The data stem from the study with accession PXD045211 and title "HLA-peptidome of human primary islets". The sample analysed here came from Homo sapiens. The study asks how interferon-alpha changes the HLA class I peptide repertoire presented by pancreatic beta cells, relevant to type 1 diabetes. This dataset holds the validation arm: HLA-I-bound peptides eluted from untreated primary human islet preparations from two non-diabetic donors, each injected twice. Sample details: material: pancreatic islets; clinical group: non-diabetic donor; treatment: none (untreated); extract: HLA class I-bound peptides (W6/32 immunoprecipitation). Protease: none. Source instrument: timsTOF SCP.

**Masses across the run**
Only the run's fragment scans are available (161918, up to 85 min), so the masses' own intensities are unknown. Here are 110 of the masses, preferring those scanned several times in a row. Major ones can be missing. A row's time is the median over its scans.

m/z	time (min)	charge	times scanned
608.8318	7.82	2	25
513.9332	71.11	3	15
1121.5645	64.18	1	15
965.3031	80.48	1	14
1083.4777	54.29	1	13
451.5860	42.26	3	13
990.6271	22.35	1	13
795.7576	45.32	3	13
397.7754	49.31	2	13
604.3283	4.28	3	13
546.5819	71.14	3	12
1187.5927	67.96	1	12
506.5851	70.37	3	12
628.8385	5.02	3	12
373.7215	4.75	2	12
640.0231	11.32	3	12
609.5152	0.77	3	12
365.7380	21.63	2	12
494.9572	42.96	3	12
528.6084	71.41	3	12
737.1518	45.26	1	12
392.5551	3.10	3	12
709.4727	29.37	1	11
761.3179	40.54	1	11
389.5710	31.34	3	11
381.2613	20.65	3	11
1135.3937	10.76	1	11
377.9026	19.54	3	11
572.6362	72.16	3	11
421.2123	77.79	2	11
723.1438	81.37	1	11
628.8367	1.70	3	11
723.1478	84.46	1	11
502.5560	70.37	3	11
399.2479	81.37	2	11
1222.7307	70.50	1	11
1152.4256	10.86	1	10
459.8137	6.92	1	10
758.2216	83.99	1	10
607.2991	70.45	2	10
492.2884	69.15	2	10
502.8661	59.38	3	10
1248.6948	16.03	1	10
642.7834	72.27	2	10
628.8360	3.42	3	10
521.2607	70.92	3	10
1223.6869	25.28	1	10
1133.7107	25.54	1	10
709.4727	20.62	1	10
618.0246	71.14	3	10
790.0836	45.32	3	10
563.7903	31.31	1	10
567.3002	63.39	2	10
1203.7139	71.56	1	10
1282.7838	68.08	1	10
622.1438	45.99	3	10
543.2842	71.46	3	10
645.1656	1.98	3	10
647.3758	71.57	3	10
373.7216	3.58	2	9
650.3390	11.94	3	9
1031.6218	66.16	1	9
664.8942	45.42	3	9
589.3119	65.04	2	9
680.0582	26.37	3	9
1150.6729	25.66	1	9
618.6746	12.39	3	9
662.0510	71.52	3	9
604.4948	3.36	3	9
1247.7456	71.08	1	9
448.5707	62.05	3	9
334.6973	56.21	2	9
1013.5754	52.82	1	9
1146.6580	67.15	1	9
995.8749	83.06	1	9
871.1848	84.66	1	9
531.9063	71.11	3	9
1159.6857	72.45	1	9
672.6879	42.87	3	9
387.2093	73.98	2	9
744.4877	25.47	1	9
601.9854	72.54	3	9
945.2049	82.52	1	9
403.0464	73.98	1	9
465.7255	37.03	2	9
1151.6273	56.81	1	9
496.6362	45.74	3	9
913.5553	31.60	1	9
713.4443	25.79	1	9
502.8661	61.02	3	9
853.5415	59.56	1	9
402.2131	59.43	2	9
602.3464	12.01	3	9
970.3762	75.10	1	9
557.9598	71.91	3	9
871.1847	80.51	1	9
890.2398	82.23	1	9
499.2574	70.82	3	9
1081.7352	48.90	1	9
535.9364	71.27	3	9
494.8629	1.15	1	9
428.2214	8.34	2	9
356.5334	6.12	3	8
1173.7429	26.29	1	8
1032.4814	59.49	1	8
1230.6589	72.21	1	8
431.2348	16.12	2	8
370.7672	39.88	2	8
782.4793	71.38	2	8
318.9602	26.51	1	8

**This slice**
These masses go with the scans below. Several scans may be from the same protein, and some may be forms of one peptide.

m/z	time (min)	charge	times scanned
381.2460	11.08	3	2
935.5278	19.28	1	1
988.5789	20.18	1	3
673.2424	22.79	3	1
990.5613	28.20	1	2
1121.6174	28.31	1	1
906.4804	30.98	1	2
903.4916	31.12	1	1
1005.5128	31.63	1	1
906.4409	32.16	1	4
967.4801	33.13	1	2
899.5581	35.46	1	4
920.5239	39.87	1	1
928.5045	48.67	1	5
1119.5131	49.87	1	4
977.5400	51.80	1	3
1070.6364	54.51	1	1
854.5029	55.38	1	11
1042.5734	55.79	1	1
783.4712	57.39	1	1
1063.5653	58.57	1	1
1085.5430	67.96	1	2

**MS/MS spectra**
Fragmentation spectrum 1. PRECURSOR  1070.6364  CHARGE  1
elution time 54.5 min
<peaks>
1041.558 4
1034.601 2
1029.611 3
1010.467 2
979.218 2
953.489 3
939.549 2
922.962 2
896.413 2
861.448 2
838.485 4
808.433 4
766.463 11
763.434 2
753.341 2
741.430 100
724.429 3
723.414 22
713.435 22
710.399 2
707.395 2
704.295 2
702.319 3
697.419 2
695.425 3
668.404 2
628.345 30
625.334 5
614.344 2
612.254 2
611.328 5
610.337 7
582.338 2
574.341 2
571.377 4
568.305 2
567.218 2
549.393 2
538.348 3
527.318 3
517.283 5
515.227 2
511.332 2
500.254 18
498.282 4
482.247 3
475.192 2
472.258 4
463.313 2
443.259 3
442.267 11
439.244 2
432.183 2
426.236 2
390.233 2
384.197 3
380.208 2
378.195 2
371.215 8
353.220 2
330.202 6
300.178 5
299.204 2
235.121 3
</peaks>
Proposed sequence: WLAEKLPTL
Probability correct: 99%
Source protein: Cytoskeleton-associated protein 5 (CKAP5, Q14008)
Fragment assignments:
- 300.178: b2
- 330.202: y3
- 371.215: b3
- 442.267: internal LAEK
- 472.258: a4
- 482.247: b4-H2O
- 500.254: b4
- 571.377: y5
- 610.337: b5-H2O
- 611.328: b5-NH3
- 628.345: b5
- 713.435: a6
- 723.414: b6-H2O
- 724.429: b6-H2O 13C
- 741.430: b6
- 838.485: b7
- 939.549: b8

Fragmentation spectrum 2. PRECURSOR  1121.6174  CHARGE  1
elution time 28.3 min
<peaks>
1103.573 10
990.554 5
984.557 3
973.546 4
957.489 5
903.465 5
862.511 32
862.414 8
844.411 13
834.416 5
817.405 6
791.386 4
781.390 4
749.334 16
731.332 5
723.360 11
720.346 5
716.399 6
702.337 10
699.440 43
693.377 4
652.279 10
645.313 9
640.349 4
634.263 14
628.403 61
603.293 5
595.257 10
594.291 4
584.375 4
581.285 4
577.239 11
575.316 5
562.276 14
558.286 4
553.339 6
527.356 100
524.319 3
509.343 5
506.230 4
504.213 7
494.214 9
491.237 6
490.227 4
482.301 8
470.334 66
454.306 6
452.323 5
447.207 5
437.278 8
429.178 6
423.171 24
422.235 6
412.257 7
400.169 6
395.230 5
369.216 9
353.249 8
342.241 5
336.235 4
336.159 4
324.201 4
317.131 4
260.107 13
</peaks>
Proposed sequence: MQYATGPLLK
Probability correct: 99%
Source protein: Thioredoxin reductase-like selenoprotein T (SELENOT, P62341)
Fragment assignments:
- 260.107: b2
- 336.159: internal YAT
- 369.216: internal TGPL
- 423.171: b3
- 452.323: y4-H2O
- 470.334: y4
- 494.214: b4
- 527.356: y5
- 577.239: b5-H2O
- 595.257: b5
- 628.403: y6
- 634.263: b6-H2O
- 652.279: b6
- 699.440: y7
- 749.334: b7
- 834.416: a8
- 844.411: b8-H2O
- 862.414: b8
- 862.511: y8
- 957.489: b9-H2O
- 973.546: y9-NH3
- 990.554: y9

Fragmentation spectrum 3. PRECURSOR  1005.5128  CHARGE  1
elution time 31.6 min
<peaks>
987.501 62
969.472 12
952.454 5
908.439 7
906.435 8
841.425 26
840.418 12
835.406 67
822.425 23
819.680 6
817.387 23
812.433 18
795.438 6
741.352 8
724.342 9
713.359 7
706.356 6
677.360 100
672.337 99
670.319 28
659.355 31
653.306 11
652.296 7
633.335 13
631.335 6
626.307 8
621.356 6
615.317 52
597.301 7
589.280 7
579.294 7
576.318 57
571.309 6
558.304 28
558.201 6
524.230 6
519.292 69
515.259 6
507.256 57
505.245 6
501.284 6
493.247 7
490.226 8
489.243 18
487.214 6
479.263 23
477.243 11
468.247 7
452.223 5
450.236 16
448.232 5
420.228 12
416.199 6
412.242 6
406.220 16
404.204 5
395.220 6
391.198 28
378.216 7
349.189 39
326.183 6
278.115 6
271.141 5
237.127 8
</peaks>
Proposed sequence: VAYGKGTYF
Probability correct: 99%
Source protein: Protein mono-ADP-ribosyltransferase PARP14 (PARP14, Q460N5)
Fragment assignments:
- 349.189: internal YGK
- 391.198: b4
- 420.228: internal AYGK
- 450.236: internal KGTY
- 487.214: y4
- 501.284: b5-H2O
- 519.292: b5
- 558.304: b6-H2O
- 576.318: b6
- 597.301: y5-H2O
- 615.317: y5
- 659.355: b7-H2O
- 672.337: y6
- 677.360: b7
- 812.433: a8
- 817.387: y7-H2O
- 822.425: b8-H2O
- 835.406: y7
- 840.418: b8
- 906.435: y8
- 987.501: precursor-H2O

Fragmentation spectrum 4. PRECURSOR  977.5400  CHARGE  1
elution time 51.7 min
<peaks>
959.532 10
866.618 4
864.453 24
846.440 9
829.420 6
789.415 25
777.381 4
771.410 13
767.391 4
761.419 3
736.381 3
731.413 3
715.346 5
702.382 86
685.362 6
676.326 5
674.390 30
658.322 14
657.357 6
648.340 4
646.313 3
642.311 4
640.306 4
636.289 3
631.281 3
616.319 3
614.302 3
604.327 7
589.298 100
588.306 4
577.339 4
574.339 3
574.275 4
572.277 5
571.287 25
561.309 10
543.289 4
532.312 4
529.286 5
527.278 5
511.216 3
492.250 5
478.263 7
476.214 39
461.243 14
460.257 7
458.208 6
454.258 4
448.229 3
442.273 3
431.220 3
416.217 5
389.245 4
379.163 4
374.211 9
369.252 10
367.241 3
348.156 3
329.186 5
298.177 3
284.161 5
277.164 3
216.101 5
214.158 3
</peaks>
Proposed sequence: LPYSQISGL
Probability correct: 98%
Source protein: GPI-anchor transamidase component PIGS (PIGS, Q96S52)
Fragment assignments:
- 216.101: internal SQ
- 329.186: internal SQI
- 348.156: internal PYS
- 374.211: b3
- 379.163: internal YSQ
- 389.245: y4
- 416.217: internal SQIS
- 461.243: b4
- 476.214: internal PYSQ
- 492.250: internal YSQI
- 561.309: a5
- 571.287: b5-H2O
- 572.277: b5-NH3
- 589.298: b5
- 604.327: y6
- 674.390: a6
- 676.326: internal PYSQIS
- 685.362: b6-NH3
- 702.382: b6
- 761.419: a7
- 767.391: y7
- 771.410: b7-H2O
- 789.415: b7
- 829.420: b8-NH3
- 846.440: b8
- 864.453: y8
- 959.532: precursor-H2O

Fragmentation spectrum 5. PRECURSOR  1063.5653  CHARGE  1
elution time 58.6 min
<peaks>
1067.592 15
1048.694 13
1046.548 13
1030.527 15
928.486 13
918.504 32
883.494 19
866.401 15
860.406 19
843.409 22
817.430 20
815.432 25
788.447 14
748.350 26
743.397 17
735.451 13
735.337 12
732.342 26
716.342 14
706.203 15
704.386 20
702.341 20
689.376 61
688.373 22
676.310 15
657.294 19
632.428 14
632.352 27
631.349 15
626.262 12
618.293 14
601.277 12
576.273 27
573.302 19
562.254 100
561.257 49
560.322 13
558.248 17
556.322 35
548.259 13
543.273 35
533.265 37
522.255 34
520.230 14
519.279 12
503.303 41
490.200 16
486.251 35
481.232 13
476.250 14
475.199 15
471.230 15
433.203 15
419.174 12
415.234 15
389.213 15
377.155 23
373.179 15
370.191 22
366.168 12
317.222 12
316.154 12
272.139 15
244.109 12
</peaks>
Proposed sequence: FEVGAGWIGK
Probability correct: 99%
Source protein: Peroxisomal multifunctional enzyme type 2 (HSD17B4, P51659)
Fragment assignments:
- 317.222: y3
- 433.203: b4
- 486.251: b5-H2O
- 503.303: y4
- 533.265: a6
- 543.273: b6-H2O
- 560.322: y5
- 561.257: b6
- 631.349: y6
- 688.373: y7
- 860.406: b8
- 1046.548: precursor-NH3

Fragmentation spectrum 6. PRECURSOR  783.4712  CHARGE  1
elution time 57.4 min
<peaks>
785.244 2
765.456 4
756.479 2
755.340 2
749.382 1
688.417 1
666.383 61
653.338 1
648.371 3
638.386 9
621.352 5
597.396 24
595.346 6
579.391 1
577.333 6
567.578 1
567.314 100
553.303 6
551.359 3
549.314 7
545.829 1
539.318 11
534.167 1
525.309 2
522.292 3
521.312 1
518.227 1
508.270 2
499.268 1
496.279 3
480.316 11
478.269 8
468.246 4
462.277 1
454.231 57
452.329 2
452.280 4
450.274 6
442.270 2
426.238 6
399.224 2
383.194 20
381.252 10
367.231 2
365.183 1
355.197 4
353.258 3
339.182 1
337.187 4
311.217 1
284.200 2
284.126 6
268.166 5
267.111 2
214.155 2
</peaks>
Proposed sequence: DAPVALVV
Probability correct: 95%
Source protein: Zinc phosphodiesterase ELAC protein 2 (ELAC2, Q9BQ52)
Fragment assignments:
- 268.166: internal APV
- 284.126: b3
- 284.200: internal VAL
- 355.197: a4
- 365.183: b4-H2O
- 381.252: internal PVAL
- 383.194: b4
- 426.238: a5
- 454.231: b5
- 480.316: internal PVALV
- 539.318: a6
- 567.314: b6
- 597.396: y6
- 638.386: a7
- 648.371: b7-H2O
- 666.383: b7
- 765.456: precursor-H2O

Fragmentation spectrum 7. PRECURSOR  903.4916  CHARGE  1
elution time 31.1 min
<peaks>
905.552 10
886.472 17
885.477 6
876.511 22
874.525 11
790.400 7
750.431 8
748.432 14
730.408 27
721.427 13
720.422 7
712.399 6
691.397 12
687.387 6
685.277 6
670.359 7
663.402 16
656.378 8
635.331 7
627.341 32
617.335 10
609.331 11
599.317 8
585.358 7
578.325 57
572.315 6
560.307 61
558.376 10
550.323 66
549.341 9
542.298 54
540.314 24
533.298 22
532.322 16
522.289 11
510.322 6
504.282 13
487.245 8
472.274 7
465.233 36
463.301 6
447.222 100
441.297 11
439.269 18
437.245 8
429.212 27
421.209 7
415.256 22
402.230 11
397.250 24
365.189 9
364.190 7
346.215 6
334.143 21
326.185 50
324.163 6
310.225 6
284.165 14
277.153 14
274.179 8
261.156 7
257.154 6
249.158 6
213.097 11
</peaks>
Proposed sequence: LYSTILGH
Probability correct: 99%
Source protein: Transmembrane protein 248 (TMEM248, Q9NWD8)
Fragment assignments:
- 213.097: y2
- 249.158: a2
- 277.153: b2
- 326.185: y3
- 364.190: b3
- 415.256: internal STIL
- 437.245: a4
- 439.269: y4
- 447.222: b4-H2O
- 465.233: b4
- 522.289: y5-H2O
- 540.314: y5
- 550.323: a5
- 560.307: b5-H2O
- 578.325: b5
- 609.331: y6-H2O
- 627.341: y6
- 663.402: a6
- 691.397: b6
- 720.422: a7
- 730.408: b7-H2O
- 748.432: b7
- 790.400: y7
- 885.477: precursor-H2O
- 886.472: precursor-NH3

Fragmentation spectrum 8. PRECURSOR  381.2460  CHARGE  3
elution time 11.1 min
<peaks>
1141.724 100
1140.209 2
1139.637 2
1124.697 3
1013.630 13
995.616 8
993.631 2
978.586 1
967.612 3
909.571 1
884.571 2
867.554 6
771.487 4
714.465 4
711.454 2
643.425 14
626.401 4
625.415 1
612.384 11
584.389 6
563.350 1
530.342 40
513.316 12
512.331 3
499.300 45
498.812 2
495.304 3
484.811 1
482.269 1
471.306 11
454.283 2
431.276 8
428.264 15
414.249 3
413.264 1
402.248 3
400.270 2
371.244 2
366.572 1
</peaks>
Proposed sequence: RTLGAIVRQK
Probability correct: 99%
Source protein: Peroxisomal multifunctional enzyme type 2 (HSD17B4, P51659)
Fragment assignments:
- 371.244: b3
- 400.270: a4
- 413.264: y3-H2O
- 414.249: y3-NH3
- 428.264: b4
- 431.276: y3
- 471.306: a5
- 482.269: b5-NH3
- 499.300: b5
- 512.331: y4-H2O
- 513.316: y4-NH3
- 530.342: y4
- 584.389: a6
- 612.384: b6
- 626.401: y5-NH3
- 643.425: y5
- 711.454: b7
- 714.465: y6
- 771.487: y7
- 867.554: b8
- 884.571: y8
- 967.612: y9-H2O
- 978.586: b9-NH3
- 995.616: b9
- 1141.724: precursor

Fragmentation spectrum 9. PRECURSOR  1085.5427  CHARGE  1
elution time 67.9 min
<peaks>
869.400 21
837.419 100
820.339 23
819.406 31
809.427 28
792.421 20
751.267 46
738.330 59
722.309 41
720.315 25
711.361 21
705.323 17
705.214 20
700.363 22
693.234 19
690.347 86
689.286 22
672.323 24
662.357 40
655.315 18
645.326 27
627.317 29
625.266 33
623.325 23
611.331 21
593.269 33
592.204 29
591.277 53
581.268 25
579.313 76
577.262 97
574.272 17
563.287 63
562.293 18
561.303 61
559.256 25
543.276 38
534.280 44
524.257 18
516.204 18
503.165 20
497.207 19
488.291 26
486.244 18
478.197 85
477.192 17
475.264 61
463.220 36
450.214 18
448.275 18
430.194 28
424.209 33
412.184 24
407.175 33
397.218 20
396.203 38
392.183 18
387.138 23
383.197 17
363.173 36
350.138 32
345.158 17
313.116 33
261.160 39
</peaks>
Proposed sequence: FLVDSQFMV
Probability correct: 99%
Source protein: GPN-loop GTPase 3 (GPN3, Q9UHW5)
Fragment assignments:
- 261.160: b2
- 345.158: internal SQF-H2O
- 363.173: internal SQF
- 396.203: y3
- 407.175: internal QFM
- 430.194: internal VDSQ
- 475.264: b4
- 478.197: internal DSQF
- 524.257: y4
- 562.293: b5
- 593.269: y5-H2O
- 662.357: a6
- 672.323: b6-H2O
- 690.347: b6
- 809.427: a7
- 819.406: b7-H2O
- 837.419: b7

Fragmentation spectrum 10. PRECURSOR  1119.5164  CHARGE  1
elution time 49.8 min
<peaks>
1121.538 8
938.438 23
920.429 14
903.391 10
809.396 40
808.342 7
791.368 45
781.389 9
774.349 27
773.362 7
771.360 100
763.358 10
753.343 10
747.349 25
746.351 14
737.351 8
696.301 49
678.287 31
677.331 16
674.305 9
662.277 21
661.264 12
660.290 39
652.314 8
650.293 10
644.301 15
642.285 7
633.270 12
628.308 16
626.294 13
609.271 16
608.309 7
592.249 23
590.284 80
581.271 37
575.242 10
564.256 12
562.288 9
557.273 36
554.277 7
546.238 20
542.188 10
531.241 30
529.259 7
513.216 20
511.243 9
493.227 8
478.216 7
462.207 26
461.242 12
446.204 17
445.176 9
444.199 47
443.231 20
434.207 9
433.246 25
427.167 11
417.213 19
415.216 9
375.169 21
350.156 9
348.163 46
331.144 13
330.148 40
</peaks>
Proposed sequence: FSNPYSIEY
Probability correct: 95%
Source protein: Interferon-induced protein with tetratricopeptide repeats 3 (IFIT3, O14879)
Fragment assignments:
- 330.148: internal PYS-H2O
- 348.163: internal PYS
- 375.169: internal NPY
- 446.204: b4
- 461.242: internal PYSI
- 462.207: internal SNPY
- 493.227: y4-H2O
- 511.243: y4
- 581.271: a5
- 590.284: internal PYSIE
- 592.249: b5-NH3
- 609.271: b5
- 674.305: y5
- 678.287: b6-H2O
- 696.301: b6
- 753.343: y6-H2O
- 771.360: y6
- 781.389: a7
- 791.368: b7-H2O
- 809.396: b7
- 920.429: b8-H2O
- 938.438: b8

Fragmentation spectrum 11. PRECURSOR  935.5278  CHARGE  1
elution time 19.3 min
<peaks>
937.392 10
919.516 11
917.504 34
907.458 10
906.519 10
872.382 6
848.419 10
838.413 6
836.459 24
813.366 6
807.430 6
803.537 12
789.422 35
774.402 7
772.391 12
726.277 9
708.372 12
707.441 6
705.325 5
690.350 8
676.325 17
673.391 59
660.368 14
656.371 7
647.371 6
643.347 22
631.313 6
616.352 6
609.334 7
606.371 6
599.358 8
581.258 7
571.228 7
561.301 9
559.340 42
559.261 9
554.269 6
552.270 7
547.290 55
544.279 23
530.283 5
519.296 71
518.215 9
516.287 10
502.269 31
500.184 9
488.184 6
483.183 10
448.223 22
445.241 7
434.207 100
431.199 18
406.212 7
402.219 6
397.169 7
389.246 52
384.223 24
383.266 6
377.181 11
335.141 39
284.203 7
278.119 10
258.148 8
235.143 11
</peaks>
Proposed sequence: VYNGILEK
Probability correct: 99%
Source protein: Stromal interaction molecule 2 (STIM2, Q9P246)
Fragment assignments:
- 235.143: a2
- 258.148: y2-H2O
- 278.119: internal YN
- 284.203: internal GIL
- 335.141: internal YNG
- 377.181: b3
- 389.246: y3
- 406.212: a4
- 434.207: b4
- 448.223: internal YNGI
- 519.296: a5
- 547.290: b5
- 559.340: y5
- 643.347: b6-NH3
- 656.371: y6-NH3
- 660.368: b6
- 673.391: y6
- 772.391: b7-NH3
- 789.422: b7
- 836.459: y7
- 917.504: precursor-H2O

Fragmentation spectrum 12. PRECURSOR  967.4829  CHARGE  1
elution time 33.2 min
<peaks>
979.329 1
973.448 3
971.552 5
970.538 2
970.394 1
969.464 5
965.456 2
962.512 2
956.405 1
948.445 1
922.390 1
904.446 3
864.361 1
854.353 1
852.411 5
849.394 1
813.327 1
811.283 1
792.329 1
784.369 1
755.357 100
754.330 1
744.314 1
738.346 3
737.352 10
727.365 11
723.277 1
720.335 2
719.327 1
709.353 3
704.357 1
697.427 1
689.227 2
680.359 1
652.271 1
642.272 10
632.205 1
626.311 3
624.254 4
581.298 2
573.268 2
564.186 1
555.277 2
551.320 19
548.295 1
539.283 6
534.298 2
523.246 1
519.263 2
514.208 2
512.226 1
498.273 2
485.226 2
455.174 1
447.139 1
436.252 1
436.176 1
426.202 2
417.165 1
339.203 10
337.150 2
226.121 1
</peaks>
Proposed sequence: SEAEPQLPP
Probability correct: 99%
Source protein: Tensin-1 (TNS1, Q9HBL0)
Fragment assignments:
- 226.121: internal PQ
- 339.203: internal PQL
- 417.165: b4
- 426.202: internal AEPQ
- 436.252: y4-H2O
- 514.208: b5
- 534.298: y5-NH3
- 551.320: y5
- 624.254: b6-H2O
- 642.272: b6
- 680.359: y6
- 727.365: a7
- 737.352: b7-H2O
- 738.346: b7-H2O 13C
- 755.357: b7
- 852.411: b8

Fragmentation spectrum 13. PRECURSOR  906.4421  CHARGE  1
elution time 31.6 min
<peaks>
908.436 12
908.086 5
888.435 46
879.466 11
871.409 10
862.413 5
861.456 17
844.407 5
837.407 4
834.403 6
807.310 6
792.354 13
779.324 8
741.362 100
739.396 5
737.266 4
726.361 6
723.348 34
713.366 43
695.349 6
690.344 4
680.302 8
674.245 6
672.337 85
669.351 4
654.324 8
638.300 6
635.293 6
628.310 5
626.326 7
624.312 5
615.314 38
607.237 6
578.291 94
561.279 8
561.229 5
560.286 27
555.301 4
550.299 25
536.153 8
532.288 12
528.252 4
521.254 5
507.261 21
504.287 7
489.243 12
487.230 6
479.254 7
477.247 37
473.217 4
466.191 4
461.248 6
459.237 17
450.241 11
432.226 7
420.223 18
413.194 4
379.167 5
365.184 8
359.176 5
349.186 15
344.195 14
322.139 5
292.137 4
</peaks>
Against scan 3, this peptide measures about 99.07 Da lighter. Recurring here: scan 3's y5 and y6. Moved by the same mass: scan 3's b5 to 420.223 (b4 here), b6 to 477.247 (b5 here), b7 to 578.291 (b6 here), b8 to 741.362 (b7 here).
Proposed sequence: AYGKGTYF
Probability correct: 99%
Source protein: Protein mono-ADP-ribosyltransferase PARP14 (PARP14, Q460N5)
Fragment assignments:
- 292.137: b3
- 322.139: internal GTY
- 344.195: internal GKGT
- 349.186: internal YGK
- 420.223: b4
- 450.241: internal KGTY
- 459.237: b5-H2O
- 477.247: b5
- 487.230: y4
- 550.299: a6
- 560.286: b6-H2O
- 561.279: b6-NH3
- 578.291: b6
- 615.314: y5
- 654.324: y6-H2O
- 672.337: y6
- 713.366: a7
- 723.348: b7-H2O
- 741.362: b7
- 888.435: precursor-H2O

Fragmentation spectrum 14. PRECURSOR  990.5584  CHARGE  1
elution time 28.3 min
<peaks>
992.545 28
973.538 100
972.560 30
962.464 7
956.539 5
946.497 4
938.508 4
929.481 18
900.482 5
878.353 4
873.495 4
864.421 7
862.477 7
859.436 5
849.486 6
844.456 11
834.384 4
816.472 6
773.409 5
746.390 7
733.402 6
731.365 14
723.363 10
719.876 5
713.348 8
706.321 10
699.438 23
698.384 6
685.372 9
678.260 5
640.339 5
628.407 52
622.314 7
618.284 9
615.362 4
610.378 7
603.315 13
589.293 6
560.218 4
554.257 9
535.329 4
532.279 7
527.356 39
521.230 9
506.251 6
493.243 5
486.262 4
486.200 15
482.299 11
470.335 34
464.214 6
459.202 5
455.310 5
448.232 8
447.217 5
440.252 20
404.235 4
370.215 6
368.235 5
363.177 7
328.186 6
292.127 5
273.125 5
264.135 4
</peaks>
Relative to scan 2, the neutral mass is about 131.06 Da lighter. Shared peaks include that scan's y4, y5, y6 and y7. Moved by the same mass: that scan's b6 to 521.230 (b5 here), b7 to 618.284 (b6 here), b8 to 731.365 (b7 here).
Proposed sequence: QYATGPLLK
Probability correct: 99%
Source protein: Thioredoxin reductase-like selenoprotein T (SELENOT, P62341)
Fragment assignments:
- 264.135: a2
- 292.127: b2
- 363.177: b3
- 464.214: b4
- 470.335: y4
- 493.243: a5
- 521.230: b5
- 527.356: y5
- 610.378: y6-H2O
- 618.284: b6
- 628.407: y6
- 699.438: y7
- 713.348: b7-H2O
- 731.365: b7
- 844.456: b8
- 862.477: y8
- 972.560: precursor-H2O
- 973.538: precursor-NH3

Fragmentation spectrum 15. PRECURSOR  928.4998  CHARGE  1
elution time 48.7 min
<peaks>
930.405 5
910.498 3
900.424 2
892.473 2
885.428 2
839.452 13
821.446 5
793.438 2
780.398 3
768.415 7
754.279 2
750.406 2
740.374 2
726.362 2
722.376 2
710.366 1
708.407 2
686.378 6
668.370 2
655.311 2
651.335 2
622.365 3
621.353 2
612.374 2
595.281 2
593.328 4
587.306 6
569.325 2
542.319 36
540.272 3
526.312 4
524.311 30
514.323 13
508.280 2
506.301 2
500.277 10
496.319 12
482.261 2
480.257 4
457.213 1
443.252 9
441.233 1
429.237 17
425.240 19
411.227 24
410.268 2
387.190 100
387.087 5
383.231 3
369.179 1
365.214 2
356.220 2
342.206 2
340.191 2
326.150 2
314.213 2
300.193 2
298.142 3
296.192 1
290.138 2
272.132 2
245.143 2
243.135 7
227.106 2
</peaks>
Proposed sequence: IEVSLPEAA
Probability correct: 99%
Source protein: TRPM8 channel-associated factor 1 (TCAF1, Q9Y4C2)
Fragment assignments:
- 227.106: internal PE
- 243.135: b2
- 290.138: y3
- 298.142: internal PEA
- 300.193: internal VSL
- 314.213: a3
- 340.191: internal LPE
- 342.206: b3
- 369.179: y4-H2O
- 387.190: y4
- 411.227: b4-H2O
- 429.237: b4
- 482.261: y5-H2O
- 500.277: y5
- 514.323: a5
- 524.311: b5-H2O
- 542.319: b5
- 587.306: y6
- 621.353: b6-H2O
- 668.370: y7-H2O
- 686.378: y7
- 750.406: b7-H2O
- 768.415: b7
- 821.446: b8-H2O
- 839.452: b8
- 910.498: precursor-H2O

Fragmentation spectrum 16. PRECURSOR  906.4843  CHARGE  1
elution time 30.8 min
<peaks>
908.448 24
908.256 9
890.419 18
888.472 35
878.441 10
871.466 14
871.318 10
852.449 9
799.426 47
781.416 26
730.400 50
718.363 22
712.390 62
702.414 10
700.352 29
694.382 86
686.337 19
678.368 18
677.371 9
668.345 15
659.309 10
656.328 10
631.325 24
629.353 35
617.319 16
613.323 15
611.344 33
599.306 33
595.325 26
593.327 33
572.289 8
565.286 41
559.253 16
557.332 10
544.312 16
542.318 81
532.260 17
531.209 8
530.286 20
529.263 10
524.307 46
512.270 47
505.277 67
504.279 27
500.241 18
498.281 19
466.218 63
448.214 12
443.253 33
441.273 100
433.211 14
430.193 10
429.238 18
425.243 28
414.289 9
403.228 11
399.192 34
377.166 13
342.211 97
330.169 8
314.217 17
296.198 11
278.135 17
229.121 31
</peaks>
Proposed sequence: VEIVTSTSA
Probability correct: 99%
Source protein: Zinc finger protein 638 (ZNF638, Q14966)
Fragment assignments:
- 229.121: b2
- 278.135: y3
- 342.211: b3
- 377.166: internal TSTS
- 441.273: b4
- 443.253: internal EIVT
- 448.214: y5-H2O
- 466.218: y5
- 524.307: b5-H2O
- 542.318: b5
- 565.286: y6
- 611.344: b6-H2O
- 629.353: b6
- 678.368: y7
- 702.414: a7
- 712.390: b7-H2O
- 730.400: b7
- 799.426: b8-H2O
- 888.472: precursor-H2O

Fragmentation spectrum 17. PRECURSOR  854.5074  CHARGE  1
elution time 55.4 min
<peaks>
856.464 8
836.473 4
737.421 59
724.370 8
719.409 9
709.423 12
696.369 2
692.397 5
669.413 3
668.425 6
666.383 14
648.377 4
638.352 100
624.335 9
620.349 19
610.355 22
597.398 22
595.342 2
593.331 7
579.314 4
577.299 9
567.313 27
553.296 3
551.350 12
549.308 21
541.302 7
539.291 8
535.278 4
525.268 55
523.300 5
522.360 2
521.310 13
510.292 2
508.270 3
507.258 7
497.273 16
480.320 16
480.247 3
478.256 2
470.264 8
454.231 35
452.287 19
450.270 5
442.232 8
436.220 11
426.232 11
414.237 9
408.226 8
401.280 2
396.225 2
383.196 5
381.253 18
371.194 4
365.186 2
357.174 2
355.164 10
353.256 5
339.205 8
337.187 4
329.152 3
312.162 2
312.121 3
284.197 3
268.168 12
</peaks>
Against scan 6, the neutral mass is about 71.04 Da heavier. The peaks in common include scan 6's y6. Shifted by that mass: scan 6's b3 to 355.164 (b4 here), b4 to 454.231 (b5 here), b5 to 525.268 (b6 here), b6 to 638.352 (b7 here), b7 to 737.421 (b8 here).
Proposed sequence: ADAPVALVV
Probability correct: 99%
Source protein: Zinc phosphodiesterase ELAC protein 2 (ELAC2, Q9BQ52)
Fragment assignments:
- 268.168: internal APV
- 284.197: internal VAL
- 339.205: internal APVA
- 355.164: b4
- 381.253: internal PVAL
- 383.196: internal DAPV
- 401.280: y4
- 426.232: a5
- 436.220: b5-H2O
- 454.231: b5
- 480.320: internal PVALV
- 497.273: a6
- 507.258: b6-H2O
- 508.270: b6-H2O 13C
- 525.268: b6
- 597.398: y6
- 610.355: a7
- 638.352: b7
- 709.423: a8
- 719.409: b8-H2O
- 737.421: b8

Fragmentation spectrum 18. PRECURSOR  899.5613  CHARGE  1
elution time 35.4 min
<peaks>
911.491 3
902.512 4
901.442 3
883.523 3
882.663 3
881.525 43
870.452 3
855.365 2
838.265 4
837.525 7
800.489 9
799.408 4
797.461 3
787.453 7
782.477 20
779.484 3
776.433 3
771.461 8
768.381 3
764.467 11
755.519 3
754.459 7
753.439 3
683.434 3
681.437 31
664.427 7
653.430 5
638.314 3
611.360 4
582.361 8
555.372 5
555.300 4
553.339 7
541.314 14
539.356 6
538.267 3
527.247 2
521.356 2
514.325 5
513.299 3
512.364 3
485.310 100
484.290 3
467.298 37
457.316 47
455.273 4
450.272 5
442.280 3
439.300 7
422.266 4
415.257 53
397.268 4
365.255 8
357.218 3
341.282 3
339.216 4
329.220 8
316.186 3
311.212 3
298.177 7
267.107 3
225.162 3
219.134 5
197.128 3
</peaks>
Proposed sequence: KLGSVPVTV
Probability correct: 99%
Source protein: TRPM8 channel-associated factor 1 (TCAF1, Q9Y4C2)
Fragment assignments:
- 197.128: internal VP
- 219.134: y2
- 298.177: internal PVT
- 357.218: internal LGSV
- 415.257: y4
- 457.316: a5
- 467.298: b5-H2O
- 485.310: b5
- 514.325: y5
- 582.361: b6
- 653.430: a7
- 681.437: b7
- 764.467: b8-H2O
- 771.461: y8
- 782.477: b8

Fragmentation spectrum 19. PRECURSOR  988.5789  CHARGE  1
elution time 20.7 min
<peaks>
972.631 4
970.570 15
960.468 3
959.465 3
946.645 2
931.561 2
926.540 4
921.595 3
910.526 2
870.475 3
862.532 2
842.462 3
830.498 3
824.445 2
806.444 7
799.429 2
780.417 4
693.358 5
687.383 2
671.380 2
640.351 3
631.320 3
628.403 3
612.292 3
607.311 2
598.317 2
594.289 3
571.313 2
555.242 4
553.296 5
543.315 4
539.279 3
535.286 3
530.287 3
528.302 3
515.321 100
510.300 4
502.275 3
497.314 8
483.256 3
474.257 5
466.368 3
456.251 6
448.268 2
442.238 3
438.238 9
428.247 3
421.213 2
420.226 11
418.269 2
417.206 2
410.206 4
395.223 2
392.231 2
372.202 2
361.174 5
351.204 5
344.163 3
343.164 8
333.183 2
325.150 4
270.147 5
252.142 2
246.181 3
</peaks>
Proposed sequence: GTTTLPATVK
Probability correct: 99%
Source protein: Host cell factor 1 (HCFC1, P51610)
Fragment assignments:
- 246.181: y2
- 270.147: internal PAT
- 333.183: a4
- 361.174: b4
- 418.269: y4
- 456.251: b5-H2O
- 474.257: b5
- 497.314: y5-H2O
- 515.321: y5
- 543.315: a6
- 553.296: b6-H2O
- 571.313: b6
- 628.403: y6
- 824.445: b9-H2O
- 830.498: y8
- 842.462: b9
- 931.561: y9
- 970.570: precursor-H2O

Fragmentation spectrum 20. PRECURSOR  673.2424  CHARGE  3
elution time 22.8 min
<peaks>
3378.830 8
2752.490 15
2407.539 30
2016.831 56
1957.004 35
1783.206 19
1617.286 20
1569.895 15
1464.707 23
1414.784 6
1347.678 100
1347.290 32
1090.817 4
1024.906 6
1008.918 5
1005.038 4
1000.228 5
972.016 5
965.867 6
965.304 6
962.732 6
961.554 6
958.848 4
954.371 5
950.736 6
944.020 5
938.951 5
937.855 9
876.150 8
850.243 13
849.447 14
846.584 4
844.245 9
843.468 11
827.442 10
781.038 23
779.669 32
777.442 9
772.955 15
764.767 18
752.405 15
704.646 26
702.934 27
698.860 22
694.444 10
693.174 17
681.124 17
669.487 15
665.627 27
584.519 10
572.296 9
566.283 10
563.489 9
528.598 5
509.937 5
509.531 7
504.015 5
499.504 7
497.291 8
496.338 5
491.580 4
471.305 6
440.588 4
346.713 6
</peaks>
Proposed sequence: no peptide assigned

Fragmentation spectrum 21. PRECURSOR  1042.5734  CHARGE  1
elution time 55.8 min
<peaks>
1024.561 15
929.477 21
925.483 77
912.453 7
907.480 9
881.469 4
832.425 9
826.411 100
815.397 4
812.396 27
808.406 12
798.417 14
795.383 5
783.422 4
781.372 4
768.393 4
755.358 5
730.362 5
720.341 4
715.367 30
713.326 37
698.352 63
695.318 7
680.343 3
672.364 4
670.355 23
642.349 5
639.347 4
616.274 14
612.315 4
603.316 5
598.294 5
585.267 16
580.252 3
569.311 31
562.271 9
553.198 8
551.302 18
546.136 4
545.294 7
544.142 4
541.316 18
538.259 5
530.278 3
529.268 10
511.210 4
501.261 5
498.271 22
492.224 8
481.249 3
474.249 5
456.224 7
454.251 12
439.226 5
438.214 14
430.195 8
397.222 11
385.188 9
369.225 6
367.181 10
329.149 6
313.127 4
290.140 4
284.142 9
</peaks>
Proposed sequence: LPWTAEQVV
Probability correct: 99%
Source protein: Cytoskeleton-associated protein 5 (CKAP5, Q14008)
Fragment assignments:
- 284.142: internal PW
- 329.149: internal AEQ
- 367.181: internal PWT-H2O
- 369.225: a3
- 385.188: internal PWT
- 397.222: b3
- 430.195: internal TAEQ
- 456.224: internal PWTA
- 474.249: y4
- 498.271: b4
- 541.316: a5
- 545.294: y5
- 551.302: b5-H2O
- 569.311: b5
- 585.267: internal PWTAE
- 670.355: a6
- 680.343: b6-H2O
- 698.352: b6
- 713.326: internal PWTAEQ
- 798.417: a7
- 808.406: b7-H2O
- 815.397: y7-NH3
- 826.411: b7
- 832.425: y7
- 907.480: b8-H2O
- 912.453: y8-NH3
- 925.483: b8
- 929.477: y8
- 1024.561: precursor-H2O

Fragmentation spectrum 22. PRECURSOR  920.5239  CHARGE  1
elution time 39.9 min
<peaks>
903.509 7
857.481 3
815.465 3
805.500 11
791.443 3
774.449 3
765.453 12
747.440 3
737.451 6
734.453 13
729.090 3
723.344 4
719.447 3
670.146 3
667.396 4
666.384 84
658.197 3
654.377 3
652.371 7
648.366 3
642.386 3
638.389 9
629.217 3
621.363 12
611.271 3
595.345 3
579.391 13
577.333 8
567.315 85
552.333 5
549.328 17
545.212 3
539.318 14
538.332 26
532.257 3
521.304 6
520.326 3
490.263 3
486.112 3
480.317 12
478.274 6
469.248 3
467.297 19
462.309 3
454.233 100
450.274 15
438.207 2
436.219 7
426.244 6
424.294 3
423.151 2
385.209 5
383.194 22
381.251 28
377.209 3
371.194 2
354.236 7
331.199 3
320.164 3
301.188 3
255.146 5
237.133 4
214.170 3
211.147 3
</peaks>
Relative to scan 6, the neutral mass is about 137.05 Da heavier. Shared peaks include scan 6's b4, b5, b6 and b7. Shifted by that mass: that scan's y6 to 734.453 (y7 here).
Proposed sequence: DAPVALVVH
Probability correct: 99%
Source protein: Zinc phosphodiesterase ELAC protein 2 (ELAC2, Q9BQ52)
Fragment assignments:
- 237.133: y2-H2O
- 255.146: y2
- 381.251: internal PVAL
- 383.194: b4
- 436.219: b5-H2O
- 454.233: b5
- 467.297: y4
- 480.317: internal PVALV
- 538.332: y5
- 539.318: a6
- 567.315: b6
- 579.391: internal PVALVV
- 638.389: a7
- 648.366: b7-H2O
- 666.384: b7
- 667.396: b7 13C
- 734.453: y7
- 737.451: a8
- 747.440: b8-H2O
- 765.453: b8
- 805.500: y8
- 903.509: precursor-NH3

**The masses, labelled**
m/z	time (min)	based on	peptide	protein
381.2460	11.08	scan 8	RTLGAIVRQK	HSD17B4
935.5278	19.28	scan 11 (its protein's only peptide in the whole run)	VYNGILEK	STIM2 (rests on one peptide)
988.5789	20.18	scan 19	GTTTLPATVK	HCFC1
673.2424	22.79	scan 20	unknown	-
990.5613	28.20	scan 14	QYATGPLLK	SELENOT
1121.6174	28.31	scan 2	MQYATGPLLK	SELENOT
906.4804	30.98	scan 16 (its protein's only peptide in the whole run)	VEIVTSTSA	ZNF638 (rests on one peptide)
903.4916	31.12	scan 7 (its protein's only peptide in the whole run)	LYSTILGH	TMEM248 (rests on one peptide)
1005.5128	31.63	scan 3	VAYGKGTYF	PARP14
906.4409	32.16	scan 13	AYGKGTYF	PARP14
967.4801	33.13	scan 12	SEAEPQLPP	TNS1
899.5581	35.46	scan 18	KLGSVPVTV	TCAF1
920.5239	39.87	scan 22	DAPVALVVH	ELAC2
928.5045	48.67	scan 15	IEVSLPEAA	TCAF1
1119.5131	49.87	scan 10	FSNPYSIEY	IFIT3
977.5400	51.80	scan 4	LPYSQISGL	PIGS
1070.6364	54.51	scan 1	WLAEKLPTL	CKAP5
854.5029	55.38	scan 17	ADAPVALVV	ELAC2
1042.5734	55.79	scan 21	LPWTAEQVV	CKAP5
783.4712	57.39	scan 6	DAPVALVV	ELAC2
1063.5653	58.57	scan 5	FEVGAGWIGK	HSD17B4
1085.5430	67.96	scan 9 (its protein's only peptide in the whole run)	FLVDSQFMV	GPN3 (rests on one peptide)

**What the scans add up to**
- Scans 1 and 21: 2 peptides of Cytoskeleton-associated protein 5 (CKAP5, Q14008). These scans cover residues 712-720 and 1001-1009 of its 2032 residues.
- Scans 2 and 14: 2 peptides of Thioredoxin reductase-like selenoprotein T (SELENOT, P62341). These scans cover residues 33-42 of its 195 residues.
- Scans 3 and 13: 2 peptides of Protein mono-ADP-ribosyltransferase PARP14 (PARP14, Q460N5). These scans cover residues 1707-1715 of its 1801 residues.
- Scans 5 and 8: 2 peptides of Peroxisomal multifunctional enzyme type 2 (HSD17B4, P51659). These scans cover residues 237-246 and 251-260 of its 736 residues.
- Scans 6, 17 and 22: 3 peptides of Zinc phosphodiesterase ELAC protein 2 (ELAC2, Q9BQ52). These scans cover residues 333-342 of its 826 residues.
- Scans 15 and 18: 2 peptides of TRPM8 channel-associated factor 1 (TCAF1, Q9Y4C2). These scans cover residues 557-565 and 623-631 of its 921 residues.